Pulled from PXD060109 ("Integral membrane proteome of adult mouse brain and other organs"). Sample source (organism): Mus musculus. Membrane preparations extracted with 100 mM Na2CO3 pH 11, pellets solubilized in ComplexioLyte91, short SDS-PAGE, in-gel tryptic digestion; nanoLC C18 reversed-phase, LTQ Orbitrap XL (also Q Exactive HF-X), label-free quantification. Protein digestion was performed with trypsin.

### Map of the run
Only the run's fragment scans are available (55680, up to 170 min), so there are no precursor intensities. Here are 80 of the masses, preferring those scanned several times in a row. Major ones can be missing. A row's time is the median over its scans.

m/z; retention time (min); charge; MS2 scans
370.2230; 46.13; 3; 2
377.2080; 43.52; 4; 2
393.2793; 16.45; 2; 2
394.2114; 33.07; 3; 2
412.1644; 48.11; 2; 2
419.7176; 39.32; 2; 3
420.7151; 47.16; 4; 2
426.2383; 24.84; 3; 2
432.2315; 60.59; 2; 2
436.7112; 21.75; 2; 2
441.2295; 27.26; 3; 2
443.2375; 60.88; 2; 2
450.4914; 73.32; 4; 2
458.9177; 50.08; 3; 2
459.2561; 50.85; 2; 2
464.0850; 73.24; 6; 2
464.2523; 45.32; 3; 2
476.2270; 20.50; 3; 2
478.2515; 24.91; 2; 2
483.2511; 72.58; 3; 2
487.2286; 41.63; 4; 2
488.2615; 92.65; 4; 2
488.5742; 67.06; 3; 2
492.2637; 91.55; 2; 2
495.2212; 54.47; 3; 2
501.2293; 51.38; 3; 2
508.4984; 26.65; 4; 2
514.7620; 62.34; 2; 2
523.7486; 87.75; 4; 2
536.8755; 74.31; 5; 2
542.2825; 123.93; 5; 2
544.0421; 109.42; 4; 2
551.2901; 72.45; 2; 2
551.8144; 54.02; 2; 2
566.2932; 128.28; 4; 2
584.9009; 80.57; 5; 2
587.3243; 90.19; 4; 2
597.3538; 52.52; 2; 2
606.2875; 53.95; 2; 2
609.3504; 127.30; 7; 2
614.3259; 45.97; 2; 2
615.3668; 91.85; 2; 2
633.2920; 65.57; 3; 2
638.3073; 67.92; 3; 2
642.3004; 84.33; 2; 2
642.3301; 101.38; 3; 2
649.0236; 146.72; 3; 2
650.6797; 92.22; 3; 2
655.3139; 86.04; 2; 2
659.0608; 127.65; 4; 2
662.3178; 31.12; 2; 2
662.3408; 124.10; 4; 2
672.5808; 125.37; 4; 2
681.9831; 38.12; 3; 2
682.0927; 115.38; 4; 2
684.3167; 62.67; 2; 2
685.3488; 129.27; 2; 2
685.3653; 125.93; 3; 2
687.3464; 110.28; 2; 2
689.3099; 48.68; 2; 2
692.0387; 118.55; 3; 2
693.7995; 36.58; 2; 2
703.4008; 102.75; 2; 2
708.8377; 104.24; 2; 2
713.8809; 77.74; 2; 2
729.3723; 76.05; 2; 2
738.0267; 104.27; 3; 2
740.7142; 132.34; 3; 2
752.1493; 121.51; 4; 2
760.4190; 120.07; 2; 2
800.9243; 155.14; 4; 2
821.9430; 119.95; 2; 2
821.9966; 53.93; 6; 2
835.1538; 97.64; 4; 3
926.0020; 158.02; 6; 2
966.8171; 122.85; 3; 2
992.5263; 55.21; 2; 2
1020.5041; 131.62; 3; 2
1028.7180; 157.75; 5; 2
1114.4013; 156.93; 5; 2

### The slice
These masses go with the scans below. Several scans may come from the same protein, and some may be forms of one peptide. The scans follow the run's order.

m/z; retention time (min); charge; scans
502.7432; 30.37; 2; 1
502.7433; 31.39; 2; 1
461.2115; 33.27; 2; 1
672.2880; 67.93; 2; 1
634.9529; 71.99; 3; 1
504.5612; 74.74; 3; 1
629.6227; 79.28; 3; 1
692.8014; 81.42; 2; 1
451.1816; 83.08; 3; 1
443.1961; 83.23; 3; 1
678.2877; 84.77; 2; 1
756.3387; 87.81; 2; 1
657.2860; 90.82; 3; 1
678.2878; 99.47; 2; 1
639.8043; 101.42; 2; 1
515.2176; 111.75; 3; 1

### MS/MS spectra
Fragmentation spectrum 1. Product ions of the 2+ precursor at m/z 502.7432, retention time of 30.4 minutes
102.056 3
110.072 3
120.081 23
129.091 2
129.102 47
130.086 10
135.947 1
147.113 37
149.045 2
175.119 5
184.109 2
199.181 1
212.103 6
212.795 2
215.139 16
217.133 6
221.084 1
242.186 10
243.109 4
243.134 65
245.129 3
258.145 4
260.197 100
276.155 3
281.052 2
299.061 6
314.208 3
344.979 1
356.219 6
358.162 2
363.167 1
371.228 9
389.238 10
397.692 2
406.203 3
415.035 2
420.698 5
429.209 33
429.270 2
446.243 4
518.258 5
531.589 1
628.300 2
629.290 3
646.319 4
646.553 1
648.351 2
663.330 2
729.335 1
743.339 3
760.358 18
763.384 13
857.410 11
Likeliest peptide: FPNQNQT(+27.99)K
Confidence: strong
Other contenders: none in contention
From: Cytochrome c oxidase subunit 6B1 (Cox6b1, P56391)
Marked peaks: 120.081 = imm(F) | 129.102 = y1-18 | 130.086 = y1-17 | 147.113 = y1 | 217.133 = a2 | 245.129 = b2 | 258.145 = y2-18 | 276.155 = y2 | 420.698 = y7-17(2+) | 429.209 = y7(2+) | 518.258 = y4 | 628.300 = y5-18 | 629.290 = y5-17 | 646.319 = y5 | 729.335 = b6 | 743.339 = y6-17 | 760.358 = y6 | 857.410 = y7

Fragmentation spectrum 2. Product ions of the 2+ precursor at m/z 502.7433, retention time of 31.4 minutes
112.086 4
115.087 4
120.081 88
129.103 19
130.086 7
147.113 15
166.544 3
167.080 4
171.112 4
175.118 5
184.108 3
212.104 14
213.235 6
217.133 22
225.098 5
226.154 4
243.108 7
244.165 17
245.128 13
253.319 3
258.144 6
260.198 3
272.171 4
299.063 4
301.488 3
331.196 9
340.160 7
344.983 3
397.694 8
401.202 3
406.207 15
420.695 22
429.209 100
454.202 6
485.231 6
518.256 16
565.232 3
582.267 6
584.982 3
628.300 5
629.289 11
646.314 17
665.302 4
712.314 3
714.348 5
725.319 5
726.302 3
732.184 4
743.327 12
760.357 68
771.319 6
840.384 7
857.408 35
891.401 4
The same precursor as scan 1. Recurring here: that scan's b2, y1, y4, y5, y6, y7 and y7(2+).
Likeliest peptide: FPNQNQT(+27.99)K
Confidence: strong
Other contenders: none in contention
From: Cytochrome c oxidase subunit 6B1 (Cox6b1, P56391)
Marked peaks: 120.081 = imm(F) | 129.103 = y1-18 | 130.086 = y1-17 | 147.113 = y1 | 184.108 = int(PN-28) | 212.104 = int(PN) | 217.133 = a2 | 243.108 = int(NQ) | 245.128 = b2 | 258.144 = y2-18 | 340.160 = int(PNQ) | 420.695 = y7-17(2+) | 429.209 = y7(2+) | 454.202 = int(PNQN) | 518.256 = y4 | 628.300 = y5-18 | 629.289 = y5-17 | 646.314 = y5 | 743.327 = y6-17 | 760.357 = y6 | 840.384 = y7-17 | 857.408 = y7

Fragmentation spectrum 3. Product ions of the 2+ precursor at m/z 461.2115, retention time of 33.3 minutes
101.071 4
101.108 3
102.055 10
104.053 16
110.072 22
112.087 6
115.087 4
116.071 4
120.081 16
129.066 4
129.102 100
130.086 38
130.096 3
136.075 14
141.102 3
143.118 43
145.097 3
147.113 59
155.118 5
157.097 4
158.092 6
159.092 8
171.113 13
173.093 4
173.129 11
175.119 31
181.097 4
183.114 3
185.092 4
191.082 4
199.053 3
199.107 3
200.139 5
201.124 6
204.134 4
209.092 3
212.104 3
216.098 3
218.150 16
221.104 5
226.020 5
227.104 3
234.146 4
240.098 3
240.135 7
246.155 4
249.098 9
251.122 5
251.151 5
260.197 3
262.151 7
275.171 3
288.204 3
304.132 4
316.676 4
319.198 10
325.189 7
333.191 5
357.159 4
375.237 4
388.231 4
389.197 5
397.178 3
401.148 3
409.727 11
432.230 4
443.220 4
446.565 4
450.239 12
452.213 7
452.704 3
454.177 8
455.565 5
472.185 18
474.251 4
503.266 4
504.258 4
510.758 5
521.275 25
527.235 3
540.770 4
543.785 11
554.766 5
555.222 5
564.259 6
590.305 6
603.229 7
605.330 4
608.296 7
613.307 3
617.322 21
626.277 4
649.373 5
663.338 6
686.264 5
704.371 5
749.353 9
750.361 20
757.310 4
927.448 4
Likeliest peptide: C(+39.99)EKAMTAK
Confidence: moderate
Other contenders: none in contention
From: Cytochrome c oxidase subunit 6B1 (Cox6b1, P56391), if the peptide is right
Marked peaks: 101.108 = imm(K) | 102.055 = imm(E) | 104.053 = imm(M) | 129.102 = y1-18 | 130.086 = y1-17 | 147.113 = y1 | 200.139 = y2-18 | 201.124 = y2-17 | 218.150 = y2 | 304.132 = int(AMT) | 316.676 = y6-17(2+) | 319.198 = y3 | 325.189 = y6(2+) | 401.148 = b3 | 432.230 = y4-18 | 450.239 = y4 | 452.704 = prec-17(2+) | 454.177 = b4-18 | 472.185 = b4 | 503.266 = y5-18 | 521.275 = y5 | 603.229 = b5 | 649.373 = y6 | 686.264 = b6-18

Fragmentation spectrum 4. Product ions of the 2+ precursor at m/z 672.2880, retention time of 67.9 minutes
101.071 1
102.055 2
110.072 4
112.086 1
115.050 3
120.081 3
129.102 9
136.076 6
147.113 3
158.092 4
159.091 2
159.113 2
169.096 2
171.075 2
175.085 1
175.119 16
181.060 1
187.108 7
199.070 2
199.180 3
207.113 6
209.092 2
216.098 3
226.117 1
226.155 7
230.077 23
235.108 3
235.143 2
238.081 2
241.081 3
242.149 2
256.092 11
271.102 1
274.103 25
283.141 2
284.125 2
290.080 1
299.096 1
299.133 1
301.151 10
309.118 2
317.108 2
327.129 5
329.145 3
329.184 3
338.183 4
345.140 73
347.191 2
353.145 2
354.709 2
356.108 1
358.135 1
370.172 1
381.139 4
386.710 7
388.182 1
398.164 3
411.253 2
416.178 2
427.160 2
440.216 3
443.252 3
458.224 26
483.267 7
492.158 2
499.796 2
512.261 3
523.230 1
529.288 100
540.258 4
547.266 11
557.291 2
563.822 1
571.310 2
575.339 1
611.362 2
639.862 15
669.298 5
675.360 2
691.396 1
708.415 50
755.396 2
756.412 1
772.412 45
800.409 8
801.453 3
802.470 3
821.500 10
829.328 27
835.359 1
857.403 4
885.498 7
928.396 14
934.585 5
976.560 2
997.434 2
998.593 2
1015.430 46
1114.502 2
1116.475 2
Likeliest peptide: GGDVSVC(+57.02)EW(+15.99)YR
Confidence: strong
Other contenders: none in contention
From: Cytochrome c oxidase subunit 6B1 (Cox6b1, P56391)
Marked peaks: 102.055 = imm(E) | 112.086 = imm(R-17) | 115.050 = b2 | 136.076 = imm(Y) | 158.092 = y1-17 | 159.091 = imm(W) | 175.119 = y1 | 230.077 = b3 | 301.151 = a4 | 329.145 = b4 | 338.183 = y2 | 388.182 = a5 | 398.164 = b5-18 | 416.178 = b5 | 492.158 = int(C(+57.02)EW(+15.99)) | 523.230 = y3-17 | 540.258 = y3 | 669.298 = y4 | 829.328 = y5 | 928.396 = y6 | 1015.430 = y7 | 1114.502 = y8

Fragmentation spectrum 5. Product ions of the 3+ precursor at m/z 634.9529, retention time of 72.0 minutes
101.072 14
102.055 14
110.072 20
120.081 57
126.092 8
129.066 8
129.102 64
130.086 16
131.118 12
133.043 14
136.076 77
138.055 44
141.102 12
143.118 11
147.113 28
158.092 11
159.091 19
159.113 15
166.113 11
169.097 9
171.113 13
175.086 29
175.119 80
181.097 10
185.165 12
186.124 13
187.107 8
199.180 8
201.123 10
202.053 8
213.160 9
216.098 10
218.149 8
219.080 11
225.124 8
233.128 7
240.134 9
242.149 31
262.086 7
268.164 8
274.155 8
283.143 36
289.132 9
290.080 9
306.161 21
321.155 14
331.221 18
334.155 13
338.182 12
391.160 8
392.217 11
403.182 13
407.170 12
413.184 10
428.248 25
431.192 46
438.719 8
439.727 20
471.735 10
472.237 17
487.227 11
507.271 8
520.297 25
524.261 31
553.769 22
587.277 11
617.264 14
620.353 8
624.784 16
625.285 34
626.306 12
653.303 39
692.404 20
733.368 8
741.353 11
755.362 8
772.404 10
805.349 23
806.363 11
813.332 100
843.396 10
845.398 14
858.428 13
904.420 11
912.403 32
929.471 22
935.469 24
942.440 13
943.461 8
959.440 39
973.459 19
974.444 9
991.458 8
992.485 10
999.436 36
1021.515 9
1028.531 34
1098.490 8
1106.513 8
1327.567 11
Likeliest peptide: AM(+15.99)TAK(+57.02)GGDVSVC(+57.02)EWYR
Confidence: moderate
Other contenders: none in contention
From: Cytochrome c oxidase subunit 6B1 (Cox6b1, P56391), if the peptide is right
Marked peaks: 102.055 = imm(E) | 133.043 = imm(C(cam)) | 136.076 = imm(Y) | 158.092 = y1-17 | 159.091 = imm(W) | 175.119 = y1 | 219.080 = b2 | 321.155 = y2-17 | 338.182 = y2 | 391.160 = b4 | 403.182 = b8(2+) | 407.170 = y5(2+) | 487.227 = b10-18(2+) | 524.261 = y3 | 617.264 = b12-17(2+) | 653.303 = y4 | 741.353 = b8-64 | 805.349 = b8 | 813.332 = y5 | 904.420 = b9 | 912.403 = y6 | 991.458 = b10 | 999.436 = y7 | 1098.490 = y8 | 1327.567 = y11

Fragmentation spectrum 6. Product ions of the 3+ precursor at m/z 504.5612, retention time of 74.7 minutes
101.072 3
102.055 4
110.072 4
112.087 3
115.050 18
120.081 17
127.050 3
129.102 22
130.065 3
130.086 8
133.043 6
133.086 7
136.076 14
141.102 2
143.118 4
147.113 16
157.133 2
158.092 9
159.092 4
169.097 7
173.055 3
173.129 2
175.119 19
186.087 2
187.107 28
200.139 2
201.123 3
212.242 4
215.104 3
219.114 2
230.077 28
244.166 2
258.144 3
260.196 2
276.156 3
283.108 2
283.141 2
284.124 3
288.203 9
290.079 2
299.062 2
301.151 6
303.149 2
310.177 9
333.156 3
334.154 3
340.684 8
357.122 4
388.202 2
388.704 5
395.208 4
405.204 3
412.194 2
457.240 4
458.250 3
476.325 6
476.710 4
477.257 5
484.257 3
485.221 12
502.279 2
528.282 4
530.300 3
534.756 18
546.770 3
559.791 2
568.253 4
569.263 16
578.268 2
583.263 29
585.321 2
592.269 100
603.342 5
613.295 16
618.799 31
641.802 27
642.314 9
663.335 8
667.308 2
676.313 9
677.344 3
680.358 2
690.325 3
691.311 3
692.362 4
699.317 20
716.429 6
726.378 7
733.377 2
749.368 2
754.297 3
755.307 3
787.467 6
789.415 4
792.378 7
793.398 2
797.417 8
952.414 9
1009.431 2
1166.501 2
Compared with scan 4, this peptide measures about 168.10 Da heavier. Recurring here: scan 4's b2, b3 and y1.
Likeliest peptide: GGDVS(+27.99)VC(+57.02)EWYRR
Confidence: strong
Other contenders: none in contention
From: Cytochrome c oxidase subunit 6B1 (Cox6b1, P56391)
Marked peaks: 102.055 = imm(E) | 112.087 = imm(R-17) | 115.050 = b2 | 133.043 = imm(C(cam)) | 136.076 = imm(Y) | 158.092 = y1-17 | 159.092 = imm(W) | 173.055 = int(GD) | 175.119 = y1 | 187.107 = int(DV-28) | 215.104 = int(DV) | 230.077 = b3 | 290.079 = int(C(+57.02)E) | 340.684 = y4(2+) | 405.204 = y5(2+) | 476.710 = y6-17(2+) | 477.257 = y3-17 | 485.221 = y6(2+) | 534.756 = y7(2+) | 583.263 = y8-18(2+) | 592.269 = y8(2+) | 641.802 = y9(2+) | 663.335 = y4-17 | 680.358 = y4 | 699.317 = y10(2+) | 792.378 = y5-17 | 952.414 = y6-17 | 1166.501 = y8-17

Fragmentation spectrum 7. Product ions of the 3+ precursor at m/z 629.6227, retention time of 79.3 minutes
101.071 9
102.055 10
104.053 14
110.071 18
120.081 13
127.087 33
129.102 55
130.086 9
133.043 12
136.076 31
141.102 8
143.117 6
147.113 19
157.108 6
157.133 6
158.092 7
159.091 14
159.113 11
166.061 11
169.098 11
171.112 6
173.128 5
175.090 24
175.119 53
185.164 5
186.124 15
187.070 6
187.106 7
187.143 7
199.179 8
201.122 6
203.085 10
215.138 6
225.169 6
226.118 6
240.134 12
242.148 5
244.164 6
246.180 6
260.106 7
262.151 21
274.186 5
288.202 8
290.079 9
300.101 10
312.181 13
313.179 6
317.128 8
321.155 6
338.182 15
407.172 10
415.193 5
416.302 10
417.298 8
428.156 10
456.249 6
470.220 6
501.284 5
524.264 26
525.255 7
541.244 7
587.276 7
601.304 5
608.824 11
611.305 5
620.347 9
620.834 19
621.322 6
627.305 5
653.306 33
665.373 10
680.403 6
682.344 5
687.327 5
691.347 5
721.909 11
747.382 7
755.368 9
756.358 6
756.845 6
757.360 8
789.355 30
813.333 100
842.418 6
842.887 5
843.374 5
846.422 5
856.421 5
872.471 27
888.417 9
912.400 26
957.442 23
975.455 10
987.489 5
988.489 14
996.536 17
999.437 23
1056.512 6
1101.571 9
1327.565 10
Likeliest peptide: AMTAK(+57.02)GGDVSVC(+57.02)EWYR
Confidence: moderate
Other contenders: none in contention
From: Cytochrome c oxidase subunit 6B1 (Cox6b1, P56391), if the peptide is right
Marked peaks: 102.055 = imm(E) | 104.053 = imm(M) | 133.043 = imm(C(cam)) | 136.076 = imm(Y) | 157.108 = y1-18 | 158.092 = y1-17 | 159.091 = imm(W) | 159.113 = int(VS-28) | 169.098 = int(VS-18) | 175.090 = a2 | 175.119 = y1 | 187.106 = int(VS) | 203.085 = b2 | 260.106 = int(VC(+57.02)) | 290.079 = int(C(+57.02)E) | 321.155 = y2-17 | 338.182 = y2 | 407.172 = y5(2+) | 415.193 = int(K(+57.02)GGD) | 524.264 = y3 | 541.244 = y8-17(2+) | 653.306 = y4 | 756.845 = y12(2+) | 789.355 = b8 | 813.333 = y5 | 842.887 = y14(2+) | 888.417 = b9 | 912.400 = y6 | 957.442 = b10-18 | 975.455 = b10 | 999.437 = y7 | 1056.512 = b11-18 | 1327.565 = y11

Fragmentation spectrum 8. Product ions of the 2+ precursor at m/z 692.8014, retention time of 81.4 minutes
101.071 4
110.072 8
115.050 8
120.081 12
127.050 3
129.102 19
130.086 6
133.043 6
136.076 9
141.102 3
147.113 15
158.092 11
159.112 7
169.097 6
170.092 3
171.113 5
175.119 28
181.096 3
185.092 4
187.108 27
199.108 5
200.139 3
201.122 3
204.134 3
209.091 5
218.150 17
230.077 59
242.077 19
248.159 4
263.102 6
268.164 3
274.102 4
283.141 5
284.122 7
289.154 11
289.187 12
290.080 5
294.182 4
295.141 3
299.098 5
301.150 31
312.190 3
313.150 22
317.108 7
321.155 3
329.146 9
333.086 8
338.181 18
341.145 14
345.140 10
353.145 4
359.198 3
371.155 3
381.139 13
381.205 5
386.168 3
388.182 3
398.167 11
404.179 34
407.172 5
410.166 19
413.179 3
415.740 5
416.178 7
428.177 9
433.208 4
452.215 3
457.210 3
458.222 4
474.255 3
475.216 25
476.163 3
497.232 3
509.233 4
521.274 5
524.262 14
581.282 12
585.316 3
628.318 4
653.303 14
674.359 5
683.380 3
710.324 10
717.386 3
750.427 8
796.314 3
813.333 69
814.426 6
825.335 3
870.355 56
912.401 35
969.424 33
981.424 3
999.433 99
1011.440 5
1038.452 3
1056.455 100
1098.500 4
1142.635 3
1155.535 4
Compared with scan 4, this peptide measures about 41.03 Da heavier. Shared peaks include scan 4's b2, b3, b4, b5, y1 and y2. Shifted by that mass: that scan's y4 to 710.324, y5 to 870.355, y6 to 969.424, y7 to 1056.455, y8 to 1155.535.
Likeliest peptide: GGDVSVC(+57.02)E(+57.02)WYR
Confidence: weak
Other contenders: none in contention
From: Cytochrome c oxidase subunit 6B1 (Cox6b1, P56391), if the peptide is right
Marked peaks: 115.050 = b2 | 133.043 = imm(C(cam)) | 136.076 = imm(Y) | 158.092 = y1-17 | 175.119 = y1 | 230.077 = b3 | 301.150 = a4 | 321.155 = y2-17 | 329.146 = b4 | 338.181 = y2 | 388.182 = a5 | 398.167 = b5-18 | 416.178 = b5 | 497.232 = b6-18 | 524.262 = y3 | 710.324 = y4 | 870.355 = y5 | 969.424 = y6 | 1038.452 = y7-18 | 1056.455 = y7 | 1155.535 = y8

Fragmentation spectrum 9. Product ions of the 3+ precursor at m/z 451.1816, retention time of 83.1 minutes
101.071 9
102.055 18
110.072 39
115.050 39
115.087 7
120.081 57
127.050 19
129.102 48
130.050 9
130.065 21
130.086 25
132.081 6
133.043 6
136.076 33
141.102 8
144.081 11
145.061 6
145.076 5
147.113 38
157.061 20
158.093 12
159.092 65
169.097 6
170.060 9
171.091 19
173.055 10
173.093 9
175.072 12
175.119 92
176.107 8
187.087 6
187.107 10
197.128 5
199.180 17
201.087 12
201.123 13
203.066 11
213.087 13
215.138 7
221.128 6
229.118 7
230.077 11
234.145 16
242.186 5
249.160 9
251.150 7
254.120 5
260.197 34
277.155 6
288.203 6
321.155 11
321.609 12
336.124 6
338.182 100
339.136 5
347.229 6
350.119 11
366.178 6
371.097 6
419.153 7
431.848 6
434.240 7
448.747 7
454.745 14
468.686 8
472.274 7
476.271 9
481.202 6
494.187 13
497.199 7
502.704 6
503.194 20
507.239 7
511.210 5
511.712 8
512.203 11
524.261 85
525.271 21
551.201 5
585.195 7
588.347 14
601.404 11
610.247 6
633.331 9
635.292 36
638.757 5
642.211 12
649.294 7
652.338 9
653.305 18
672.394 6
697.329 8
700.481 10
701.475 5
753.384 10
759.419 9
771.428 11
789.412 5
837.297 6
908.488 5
Compared with scan 4, the neutral mass is about 7.96 Da heavier. The peaks in common include that scan's b2, b3, y1 and y2. Shifted by that mass: that scan's y5 to 837.297.
Likeliest peptide: GGDVSVC(+57.02)EWYR and an aluminium ion in place of three protons (+23.958 Da), position not fixed by the fragments
Confidence: strong
Other contenders: none in contention
From: Cytochrome c oxidase subunit 6B1 (Cox6b1, P56391)
Marked peaks: 115.050 = b2 | 133.043 = imm(C(cam)) | 136.076 = imm(Y) | 158.093 = y1-17 | 159.092 = imm(W) | 175.119 = y1 | 230.077 = b3 | 254.120 = y3-17(2+) | 321.155 = y2-17 | 338.182 = y2 | 339.136 = y4(2+) | 419.153 = y5(2+) | 468.686 = y6(2+) | 503.194 = y7-18(2+) | 507.239 = y3-17 | 512.203 = y7(2+) | 524.261 = y3 | 610.247 = y9-18(2+) | 638.757 = y10-18(2+) | 837.297 = y5

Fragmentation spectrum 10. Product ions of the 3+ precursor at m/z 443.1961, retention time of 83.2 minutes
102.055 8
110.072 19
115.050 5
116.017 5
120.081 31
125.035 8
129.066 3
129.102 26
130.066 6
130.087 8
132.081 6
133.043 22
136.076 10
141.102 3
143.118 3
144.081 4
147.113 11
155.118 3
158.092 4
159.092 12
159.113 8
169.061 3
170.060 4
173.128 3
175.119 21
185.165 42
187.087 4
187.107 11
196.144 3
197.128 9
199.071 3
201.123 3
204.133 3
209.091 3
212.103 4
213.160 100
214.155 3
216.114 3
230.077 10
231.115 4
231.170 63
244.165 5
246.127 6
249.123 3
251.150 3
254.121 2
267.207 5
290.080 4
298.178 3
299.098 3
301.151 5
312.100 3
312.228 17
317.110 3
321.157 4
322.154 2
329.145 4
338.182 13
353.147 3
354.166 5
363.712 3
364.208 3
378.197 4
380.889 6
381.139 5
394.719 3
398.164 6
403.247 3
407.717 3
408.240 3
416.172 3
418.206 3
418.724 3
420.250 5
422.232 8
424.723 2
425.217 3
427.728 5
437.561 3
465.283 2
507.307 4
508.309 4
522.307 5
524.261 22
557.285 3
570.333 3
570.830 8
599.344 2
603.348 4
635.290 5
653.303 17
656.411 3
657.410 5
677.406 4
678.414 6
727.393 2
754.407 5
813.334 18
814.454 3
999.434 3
Relative to scan 4, the neutral mass is about 15.99 Da lighter. Recurring here: scan 4's b2, b3, b4, y1 and y2. Shifted by that mass: that scan's y3 to 524.261, y4 to 653.303, y5 to 813.334, y7 to 999.434.
Likeliest peptide: GGDVSVC(+57.02)EWYR
Confidence: very strong
Other contenders: none in contention
From: Cytochrome c oxidase subunit 6B1 (Cox6b1, P56391)
Marked peaks: 102.055 = imm(E) | 115.050 = b2 | 133.043 = imm(C(cam)) | 136.076 = imm(Y) | 158.092 = y1-17 | 159.092 = imm(W) | 175.119 = y1 | 230.077 = b3 | 254.121 = y3-17(2+) | 301.151 = a4 | 321.157 = y2-17 | 329.145 = b4 | 338.182 = y2 | 398.164 = b5-18 | 524.261 = y3 | 635.290 = y4-18 | 653.303 = y4 | 813.334 = y5 | 999.434 = y7

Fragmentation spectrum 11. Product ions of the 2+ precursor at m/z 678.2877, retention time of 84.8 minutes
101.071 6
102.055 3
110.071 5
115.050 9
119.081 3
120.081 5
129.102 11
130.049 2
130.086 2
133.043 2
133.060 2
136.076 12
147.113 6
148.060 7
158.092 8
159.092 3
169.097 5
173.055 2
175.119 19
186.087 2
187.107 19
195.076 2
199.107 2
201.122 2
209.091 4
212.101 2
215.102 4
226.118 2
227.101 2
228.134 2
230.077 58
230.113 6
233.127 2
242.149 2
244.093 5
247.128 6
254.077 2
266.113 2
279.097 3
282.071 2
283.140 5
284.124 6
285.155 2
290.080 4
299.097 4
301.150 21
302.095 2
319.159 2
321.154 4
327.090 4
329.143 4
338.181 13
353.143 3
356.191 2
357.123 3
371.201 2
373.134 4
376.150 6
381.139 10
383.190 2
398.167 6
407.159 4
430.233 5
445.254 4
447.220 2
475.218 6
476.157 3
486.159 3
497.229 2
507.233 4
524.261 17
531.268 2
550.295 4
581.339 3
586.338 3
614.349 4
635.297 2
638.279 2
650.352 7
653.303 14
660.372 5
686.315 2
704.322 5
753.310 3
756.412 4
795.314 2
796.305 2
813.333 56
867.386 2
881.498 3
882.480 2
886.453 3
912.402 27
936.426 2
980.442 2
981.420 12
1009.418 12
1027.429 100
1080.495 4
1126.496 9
Compared with scan 10, the neutral mass is about 27.99 Da heavier. Recurring here: that scan's b2, b3, b4, y1, y2, y3, y4 and y5. Moved by the same mass: that scan's y7 to 1027.429.
Likeliest peptide: GGDVS(+27.99)VC(+57.02)EWYR
Confidence: strong
Other contenders: none in contention
From: Cytochrome c oxidase subunit 6B1 (Cox6b1, P56391)
Marked peaks: 102.055 = imm(E) | 115.050 = b2 | 133.043 = imm(C(cam)) | 136.076 = imm(Y) | 158.092 = y1-17 | 159.092 = imm(W) | 173.055 = int(GD) | 175.119 = y1 | 187.107 = int(DV-28) | 215.102 = int(DV) | 230.077 = b3 | 290.080 = int(C(+57.02)E) | 301.150 = a4 | 321.154 = y2-17 | 329.143 = b4 | 338.181 = y2 | 398.167 = y5-18(2+) | 476.157 = int(C(+57.02)EW) | 507.233 = y3-17 | 524.261 = y3 | 635.297 = y4-18 | 653.303 = y4 | 796.305 = y5-17 | 813.333 = y5 | 912.402 = y6 | 1009.418 = y7-18 | 1027.429 = y7 | 1126.496 = y8

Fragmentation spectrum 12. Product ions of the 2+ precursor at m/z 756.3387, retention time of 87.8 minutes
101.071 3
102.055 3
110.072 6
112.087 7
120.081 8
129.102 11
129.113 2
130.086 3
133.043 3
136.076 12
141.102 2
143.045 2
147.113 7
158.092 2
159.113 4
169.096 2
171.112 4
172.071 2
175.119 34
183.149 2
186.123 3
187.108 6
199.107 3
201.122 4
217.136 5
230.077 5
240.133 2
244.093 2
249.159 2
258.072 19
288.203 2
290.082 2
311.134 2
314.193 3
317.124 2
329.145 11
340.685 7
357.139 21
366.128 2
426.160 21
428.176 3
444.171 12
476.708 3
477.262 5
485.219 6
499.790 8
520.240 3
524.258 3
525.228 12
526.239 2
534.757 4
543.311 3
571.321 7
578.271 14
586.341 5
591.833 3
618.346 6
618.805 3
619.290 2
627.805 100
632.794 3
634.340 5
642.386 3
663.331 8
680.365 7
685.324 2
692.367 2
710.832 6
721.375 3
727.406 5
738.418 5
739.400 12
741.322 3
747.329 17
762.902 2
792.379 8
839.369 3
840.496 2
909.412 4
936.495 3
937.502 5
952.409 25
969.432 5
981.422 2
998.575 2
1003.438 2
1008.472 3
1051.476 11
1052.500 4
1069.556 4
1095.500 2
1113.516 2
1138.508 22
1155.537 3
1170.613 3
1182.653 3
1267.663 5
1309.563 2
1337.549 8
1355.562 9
The same neutral mass as scan 6, in a different charge state, but 13 min later. A modification may sit on another residue here, which would move the fragments between the two sites. Recurring here: that scan's y1, y4, y6(2+) and y7(2+).
Likeliest peptide: (+27.99)-GGDVSVC(+57.02)EWYRR
Confidence: strong
Other contenders: none in contention
From: Cytochrome c oxidase subunit 6B1 (Cox6b1, P56391)
Marked peaks: 102.055 = imm(E) | 112.087 = imm(R-17) | 129.113 = imm(R) | 133.043 = imm(C(cam)) | 136.076 = imm(Y) | 143.045 = b2 | 158.092 = y1-17 | 159.113 = int(VS-28) | 169.096 = int(VS-18) | 175.119 = y1 | 187.108 = int(VS) | 230.077 = a3 | 258.072 = b3 | 290.082 = int(C(+57.02)E) | 314.193 = y2-17 | 329.145 = a4 | 357.139 = b4 | 426.160 = b5-18 | 444.171 = b5 | 476.708 = y6-17(2+) | 477.262 = y3-17 | 485.219 = y6(2+) | 525.228 = b6-18 | 526.239 = y7-17(2+) | 534.757 = y7(2+) | 578.271 = y8(2+) | 618.805 = y9-18(2+) | 619.290 = y9-17(2+) | 627.805 = y9(2+) | 663.331 = y4-17 | 680.365 = y4 | 685.324 = y10(2+) | 747.329 = prec-18(2+) | 792.379 = y5-17 | 952.409 = y6-17 | 969.432 = y6 | 1051.476 = y7-17 | 1138.508 = y8-17 | 1155.537 = y8 | 1309.563 = a11 | 1337.549 = b11

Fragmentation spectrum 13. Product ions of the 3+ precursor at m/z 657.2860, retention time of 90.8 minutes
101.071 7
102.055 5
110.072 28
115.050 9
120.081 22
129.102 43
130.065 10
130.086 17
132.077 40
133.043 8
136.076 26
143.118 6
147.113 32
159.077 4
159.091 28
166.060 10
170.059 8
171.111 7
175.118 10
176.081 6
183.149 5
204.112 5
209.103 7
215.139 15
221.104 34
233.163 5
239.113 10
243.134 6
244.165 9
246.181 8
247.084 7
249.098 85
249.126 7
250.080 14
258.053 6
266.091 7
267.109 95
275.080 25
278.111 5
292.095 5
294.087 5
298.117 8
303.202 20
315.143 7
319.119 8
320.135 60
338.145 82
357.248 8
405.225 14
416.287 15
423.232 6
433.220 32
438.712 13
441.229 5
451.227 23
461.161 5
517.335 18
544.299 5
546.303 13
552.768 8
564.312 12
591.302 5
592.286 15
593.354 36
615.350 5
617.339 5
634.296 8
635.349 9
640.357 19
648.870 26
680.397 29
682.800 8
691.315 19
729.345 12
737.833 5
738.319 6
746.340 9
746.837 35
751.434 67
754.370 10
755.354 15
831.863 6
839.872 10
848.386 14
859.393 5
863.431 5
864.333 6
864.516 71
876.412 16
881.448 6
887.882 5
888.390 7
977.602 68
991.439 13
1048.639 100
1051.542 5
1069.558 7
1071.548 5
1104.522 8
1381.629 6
Likeliest peptide: NC(+57.02)WQNYLDFHRC(+57.02)EK
Confidence: very strong
Other contenders: none in contention
From: Cytochrome c oxidase subunit 6B1 (Cox6b1, P56391)
Marked peaks: 101.071 = imm(Q) | 102.055 = imm(E) | 110.072 = imm(H) | 120.081 = imm(F) | 129.102 = y1-18 | 130.086 = y1-17 | 133.043 = imm(C(cam)) | 136.076 = imm(Y) | 147.113 = y1 | 159.091 = imm(W) | 247.084 = a2 | 258.053 = b2-17 | 275.080 = b2 | 438.712 = y6(2+) | 461.161 = b3 | 552.768 = y8(2+) | 592.286 = y4 | 634.296 = y9(2+) | 682.800 = y10-17(2+) | 691.315 = y10(2+) | 729.345 = y5 | 746.340 = y11-18(2+) | 746.837 = y11-17(2+) | 755.354 = y11(2+) | 839.872 = y12-17(2+) | 848.386 = y12(2+) | 859.393 = y6-17 | 876.412 = y6 | 991.439 = y7 | 1104.522 = y8 | 1381.629 = y10
Looks chimeric with: EHALLAYTLGVK/2 at m/z 657.87, with 246.181 = y2 | 267.109 = b2 | 303.202 = y3 | 338.145 = b3 | 416.287 = y4 | 451.227 = b4 | 517.335 = y5 | 564.312 = b5 | 635.349 = b6 | 680.397 = y6 | 751.434 = y7 | 864.516 = y8 | 977.602 = y9 | 1048.639 = y10

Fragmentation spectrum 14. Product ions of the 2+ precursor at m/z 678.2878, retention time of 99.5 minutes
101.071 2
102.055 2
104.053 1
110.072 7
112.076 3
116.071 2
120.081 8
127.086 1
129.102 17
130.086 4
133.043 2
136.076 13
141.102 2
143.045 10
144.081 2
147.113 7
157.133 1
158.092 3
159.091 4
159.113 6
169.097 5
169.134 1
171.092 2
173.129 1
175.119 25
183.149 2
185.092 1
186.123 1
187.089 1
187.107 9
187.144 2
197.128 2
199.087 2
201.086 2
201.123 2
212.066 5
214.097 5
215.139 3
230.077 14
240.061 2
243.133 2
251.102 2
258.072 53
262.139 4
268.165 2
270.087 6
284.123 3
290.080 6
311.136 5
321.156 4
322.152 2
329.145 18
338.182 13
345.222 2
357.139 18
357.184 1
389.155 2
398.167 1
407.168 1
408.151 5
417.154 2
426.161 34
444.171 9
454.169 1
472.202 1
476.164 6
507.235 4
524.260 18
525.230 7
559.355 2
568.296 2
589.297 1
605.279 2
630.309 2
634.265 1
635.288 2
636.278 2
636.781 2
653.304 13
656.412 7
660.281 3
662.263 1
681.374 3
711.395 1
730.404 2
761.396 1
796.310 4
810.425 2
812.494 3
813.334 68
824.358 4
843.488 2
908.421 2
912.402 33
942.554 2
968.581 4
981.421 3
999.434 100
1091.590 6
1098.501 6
The same precursor as scan 11, but 15 min later. A modification may sit on another residue here, which would move the fragments between the two sites. The peaks in common include scan 11's y1, y2, y3, y4, y5 and y6.
Likeliest peptide: (+27.99)-GGDVSVC(+57.02)EWYR
Confidence: strong
Other contenders: none in contention
From: Cytochrome c oxidase subunit 6B1 (Cox6b1, P56391)
Marked peaks: 102.055 = imm(E) | 133.043 = imm(C(cam)) | 136.076 = imm(Y) | 143.045 = b2 | 158.092 = y1-17 | 159.091 = imm(W) | 159.113 = int(VS-28) | 169.097 = int(VS-18) | 175.119 = y1 | 187.107 = int(VS) | 230.077 = a3 | 240.061 = b3-18 | 258.072 = b3 | 290.080 = int(C(+57.02)E) | 321.156 = y2-17 | 329.145 = a4 | 338.182 = y2 | 357.139 = b4 | 398.167 = y5-18(2+) | 407.168 = y5(2+) | 426.161 = b5-18 | 444.171 = b5 | 507.235 = y3-17 | 524.260 = y3 | 525.230 = b6-18 | 635.288 = y4-18 | 636.278 = y4-17 | 653.304 = y4 | 796.310 = y5-17 | 813.334 = y5 | 912.402 = y6 | 981.421 = y7-18 | 999.434 = y7 | 1098.501 = y8

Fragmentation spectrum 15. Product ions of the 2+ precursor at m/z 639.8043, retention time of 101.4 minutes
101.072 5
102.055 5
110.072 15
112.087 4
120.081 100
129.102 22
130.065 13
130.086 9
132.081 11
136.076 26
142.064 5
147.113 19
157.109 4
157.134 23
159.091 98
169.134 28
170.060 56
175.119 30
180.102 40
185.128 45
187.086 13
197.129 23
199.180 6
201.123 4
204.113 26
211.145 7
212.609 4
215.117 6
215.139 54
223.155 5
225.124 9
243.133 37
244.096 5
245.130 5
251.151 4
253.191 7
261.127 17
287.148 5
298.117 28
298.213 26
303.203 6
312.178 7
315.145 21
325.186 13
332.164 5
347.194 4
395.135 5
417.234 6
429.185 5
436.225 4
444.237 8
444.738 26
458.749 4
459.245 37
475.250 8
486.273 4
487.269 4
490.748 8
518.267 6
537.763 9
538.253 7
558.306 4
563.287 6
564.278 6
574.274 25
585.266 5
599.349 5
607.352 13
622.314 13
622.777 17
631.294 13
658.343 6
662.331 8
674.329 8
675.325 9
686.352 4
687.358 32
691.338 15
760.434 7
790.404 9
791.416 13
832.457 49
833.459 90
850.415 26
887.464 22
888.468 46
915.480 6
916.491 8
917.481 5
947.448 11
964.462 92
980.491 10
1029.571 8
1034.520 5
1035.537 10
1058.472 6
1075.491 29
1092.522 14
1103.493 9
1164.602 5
Likeliest peptide: WQNYLDFHR
Confidence: very strong
Other contenders: none in contention
From: Cytochrome c oxidase subunit 6B1 (Cox6b1, P56391)
Marked peaks: 101.072 = imm(Q) | 110.072 = imm(H) | 112.087 = imm(R-17) | 120.081 = imm(F) | 136.076 = imm(Y) | 157.109 = y1-18 | 159.091 = imm(W) | 175.119 = y1 | 287.148 = a2 | 298.117 = b2-17 | 312.178 = y2 | 315.145 = b2 | 429.185 = b3 | 459.245 = y3 | 537.763 = y8-18(2+) | 538.253 = y8-17(2+) | 574.274 = y4 | 631.294 = prec-17(2+) | 687.358 = y5 | 850.415 = y6 | 964.462 = y7 | 1075.491 = y8-17 | 1092.522 = y8

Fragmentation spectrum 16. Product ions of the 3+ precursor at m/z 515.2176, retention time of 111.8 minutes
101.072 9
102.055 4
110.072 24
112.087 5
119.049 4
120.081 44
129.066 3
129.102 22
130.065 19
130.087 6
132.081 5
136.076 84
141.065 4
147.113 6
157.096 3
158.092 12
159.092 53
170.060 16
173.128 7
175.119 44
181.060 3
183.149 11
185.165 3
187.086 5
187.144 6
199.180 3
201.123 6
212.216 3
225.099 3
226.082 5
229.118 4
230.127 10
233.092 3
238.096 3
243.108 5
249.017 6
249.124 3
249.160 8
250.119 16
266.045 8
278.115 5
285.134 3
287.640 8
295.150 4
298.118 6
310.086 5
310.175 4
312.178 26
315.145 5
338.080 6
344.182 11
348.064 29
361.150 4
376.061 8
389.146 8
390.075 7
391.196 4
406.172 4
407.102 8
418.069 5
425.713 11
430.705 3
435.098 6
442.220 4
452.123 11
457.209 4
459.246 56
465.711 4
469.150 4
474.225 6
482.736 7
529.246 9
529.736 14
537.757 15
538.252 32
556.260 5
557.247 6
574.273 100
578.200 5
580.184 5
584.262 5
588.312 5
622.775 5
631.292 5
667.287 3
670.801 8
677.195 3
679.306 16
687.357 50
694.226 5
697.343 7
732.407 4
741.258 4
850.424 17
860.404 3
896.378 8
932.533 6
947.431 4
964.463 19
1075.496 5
Relative to scan 15, this peptide measures about 265.04 Da heavier. Recurring here: that scan's y1, y2, y3, y4, y5, y6 and y7. Moved by the same mass: scan 15's b2 to 580.184 (b4 here), b3 to 694.226 (b5 here).
Likeliest peptide: NC(+47.98)WQNYLDFHR
Confidence: strong
Other contenders: none in contention
From: Cytochrome c oxidase subunit 6B1 (Cox6b1, P56391)
Marked peaks: 101.072 = imm(Q) | 110.072 = imm(H) | 112.087 = imm(R-17) | 120.081 = imm(F) | 136.076 = imm(Y) | 158.092 = y1-17 | 159.092 = imm(W) | 175.119 = y1 | 201.123 = int(LD-28) | 229.118 = int(LD) | 230.127 = y3(2+) | 243.108 = int(QN) | 249.017 = b2-17 | 250.119 = int(NY-28) | 266.045 = b2 | 278.115 = int(NY) | 285.134 = int(FH) | 287.640 = y4(2+) | 295.150 = y2-17 | 310.086 = int(C(+47.98)W-28) | 312.178 = y2 | 315.145 = int(WQ) | 338.080 = int(C(+47.98)W) | 344.182 = y5(2+) | 391.196 = int(NYL) | 406.172 = int(QNY) | 425.713 = y6(2+) | 435.098 = b3-17 | 442.220 = y3-17 | 452.123 = b3 | 459.246 = y3 | 474.225 = y7-17(2+) | 482.736 = y7(2+) | 537.757 = y8-18(2+) | 538.252 = y8-17(2+) | 556.260 = y4-18 | 557.247 = y4-17 | 574.273 = y4 | 580.184 = b4 | 631.292 = y9-17(2+) | 677.195 = b5-17 | 687.357 = y5 | 694.226 = b5 | 850.424 = y6 | 947.431 = y7-17 | 964.463 = y7 | 1075.496 = y8-17

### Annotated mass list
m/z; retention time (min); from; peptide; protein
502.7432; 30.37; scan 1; FPNQNQT(+27.99)K; Cox6b1
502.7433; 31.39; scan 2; FPNQNQT(+27.99)K; Cox6b1
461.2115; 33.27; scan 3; C(+39.99)EKAMTAK (uncertain); Cox6b1, if the peptide is right
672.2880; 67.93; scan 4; GGDVSVC(+57.02)EW(+15.99)YR; Cox6b1
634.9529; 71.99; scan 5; AM(+15.99)TAK(+57.02)GGDVSVC(+57.02)EWYR (uncertain); Cox6b1, if the peptide is right
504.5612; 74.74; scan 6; GGDVS(+27.99)VC(+57.02)EWYRR; Cox6b1
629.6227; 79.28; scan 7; AMTAK(+57.02)GGDVSVC(+57.02)EWYR (uncertain); Cox6b1, if the peptide is right
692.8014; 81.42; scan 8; GGDVSVC(+57.02)E(+57.02)WYR (uncertain); Cox6b1, if the peptide is right
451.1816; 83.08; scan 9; GGDVSVC(+57.02)EWYR + an aluminium ion in place of three protons (+23.958 Da) (site open); Cox6b1
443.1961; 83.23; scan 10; GGDVSVC(+57.02)EWYR; Cox6b1
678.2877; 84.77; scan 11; GGDVS(+27.99)VC(+57.02)EWYR; Cox6b1
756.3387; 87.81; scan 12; (+27.99)-GGDVSVC(+57.02)EWYRR; Cox6b1
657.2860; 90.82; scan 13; NC(+57.02)WQNYLDFHRC(+57.02)EK; Cox6b1
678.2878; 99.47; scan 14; (+27.99)-GGDVSVC(+57.02)EWYR; Cox6b1
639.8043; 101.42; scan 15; WQNYLDFHR; Cox6b1
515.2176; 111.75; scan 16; NC(+47.98)WQNYLDFHR; Cox6b1

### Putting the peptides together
- Scans 1, 2, 4, 6, 9, 10, 11, 12, 13, 14, 15 and 16: 6 peptides of Cytochrome c oxidase subunit 6B1 (Cox6b1, P56391). These scans cover residues 21-42 and 48-59 of its 86 residues. Scans 3, 5, 7 and 8 may belong here too.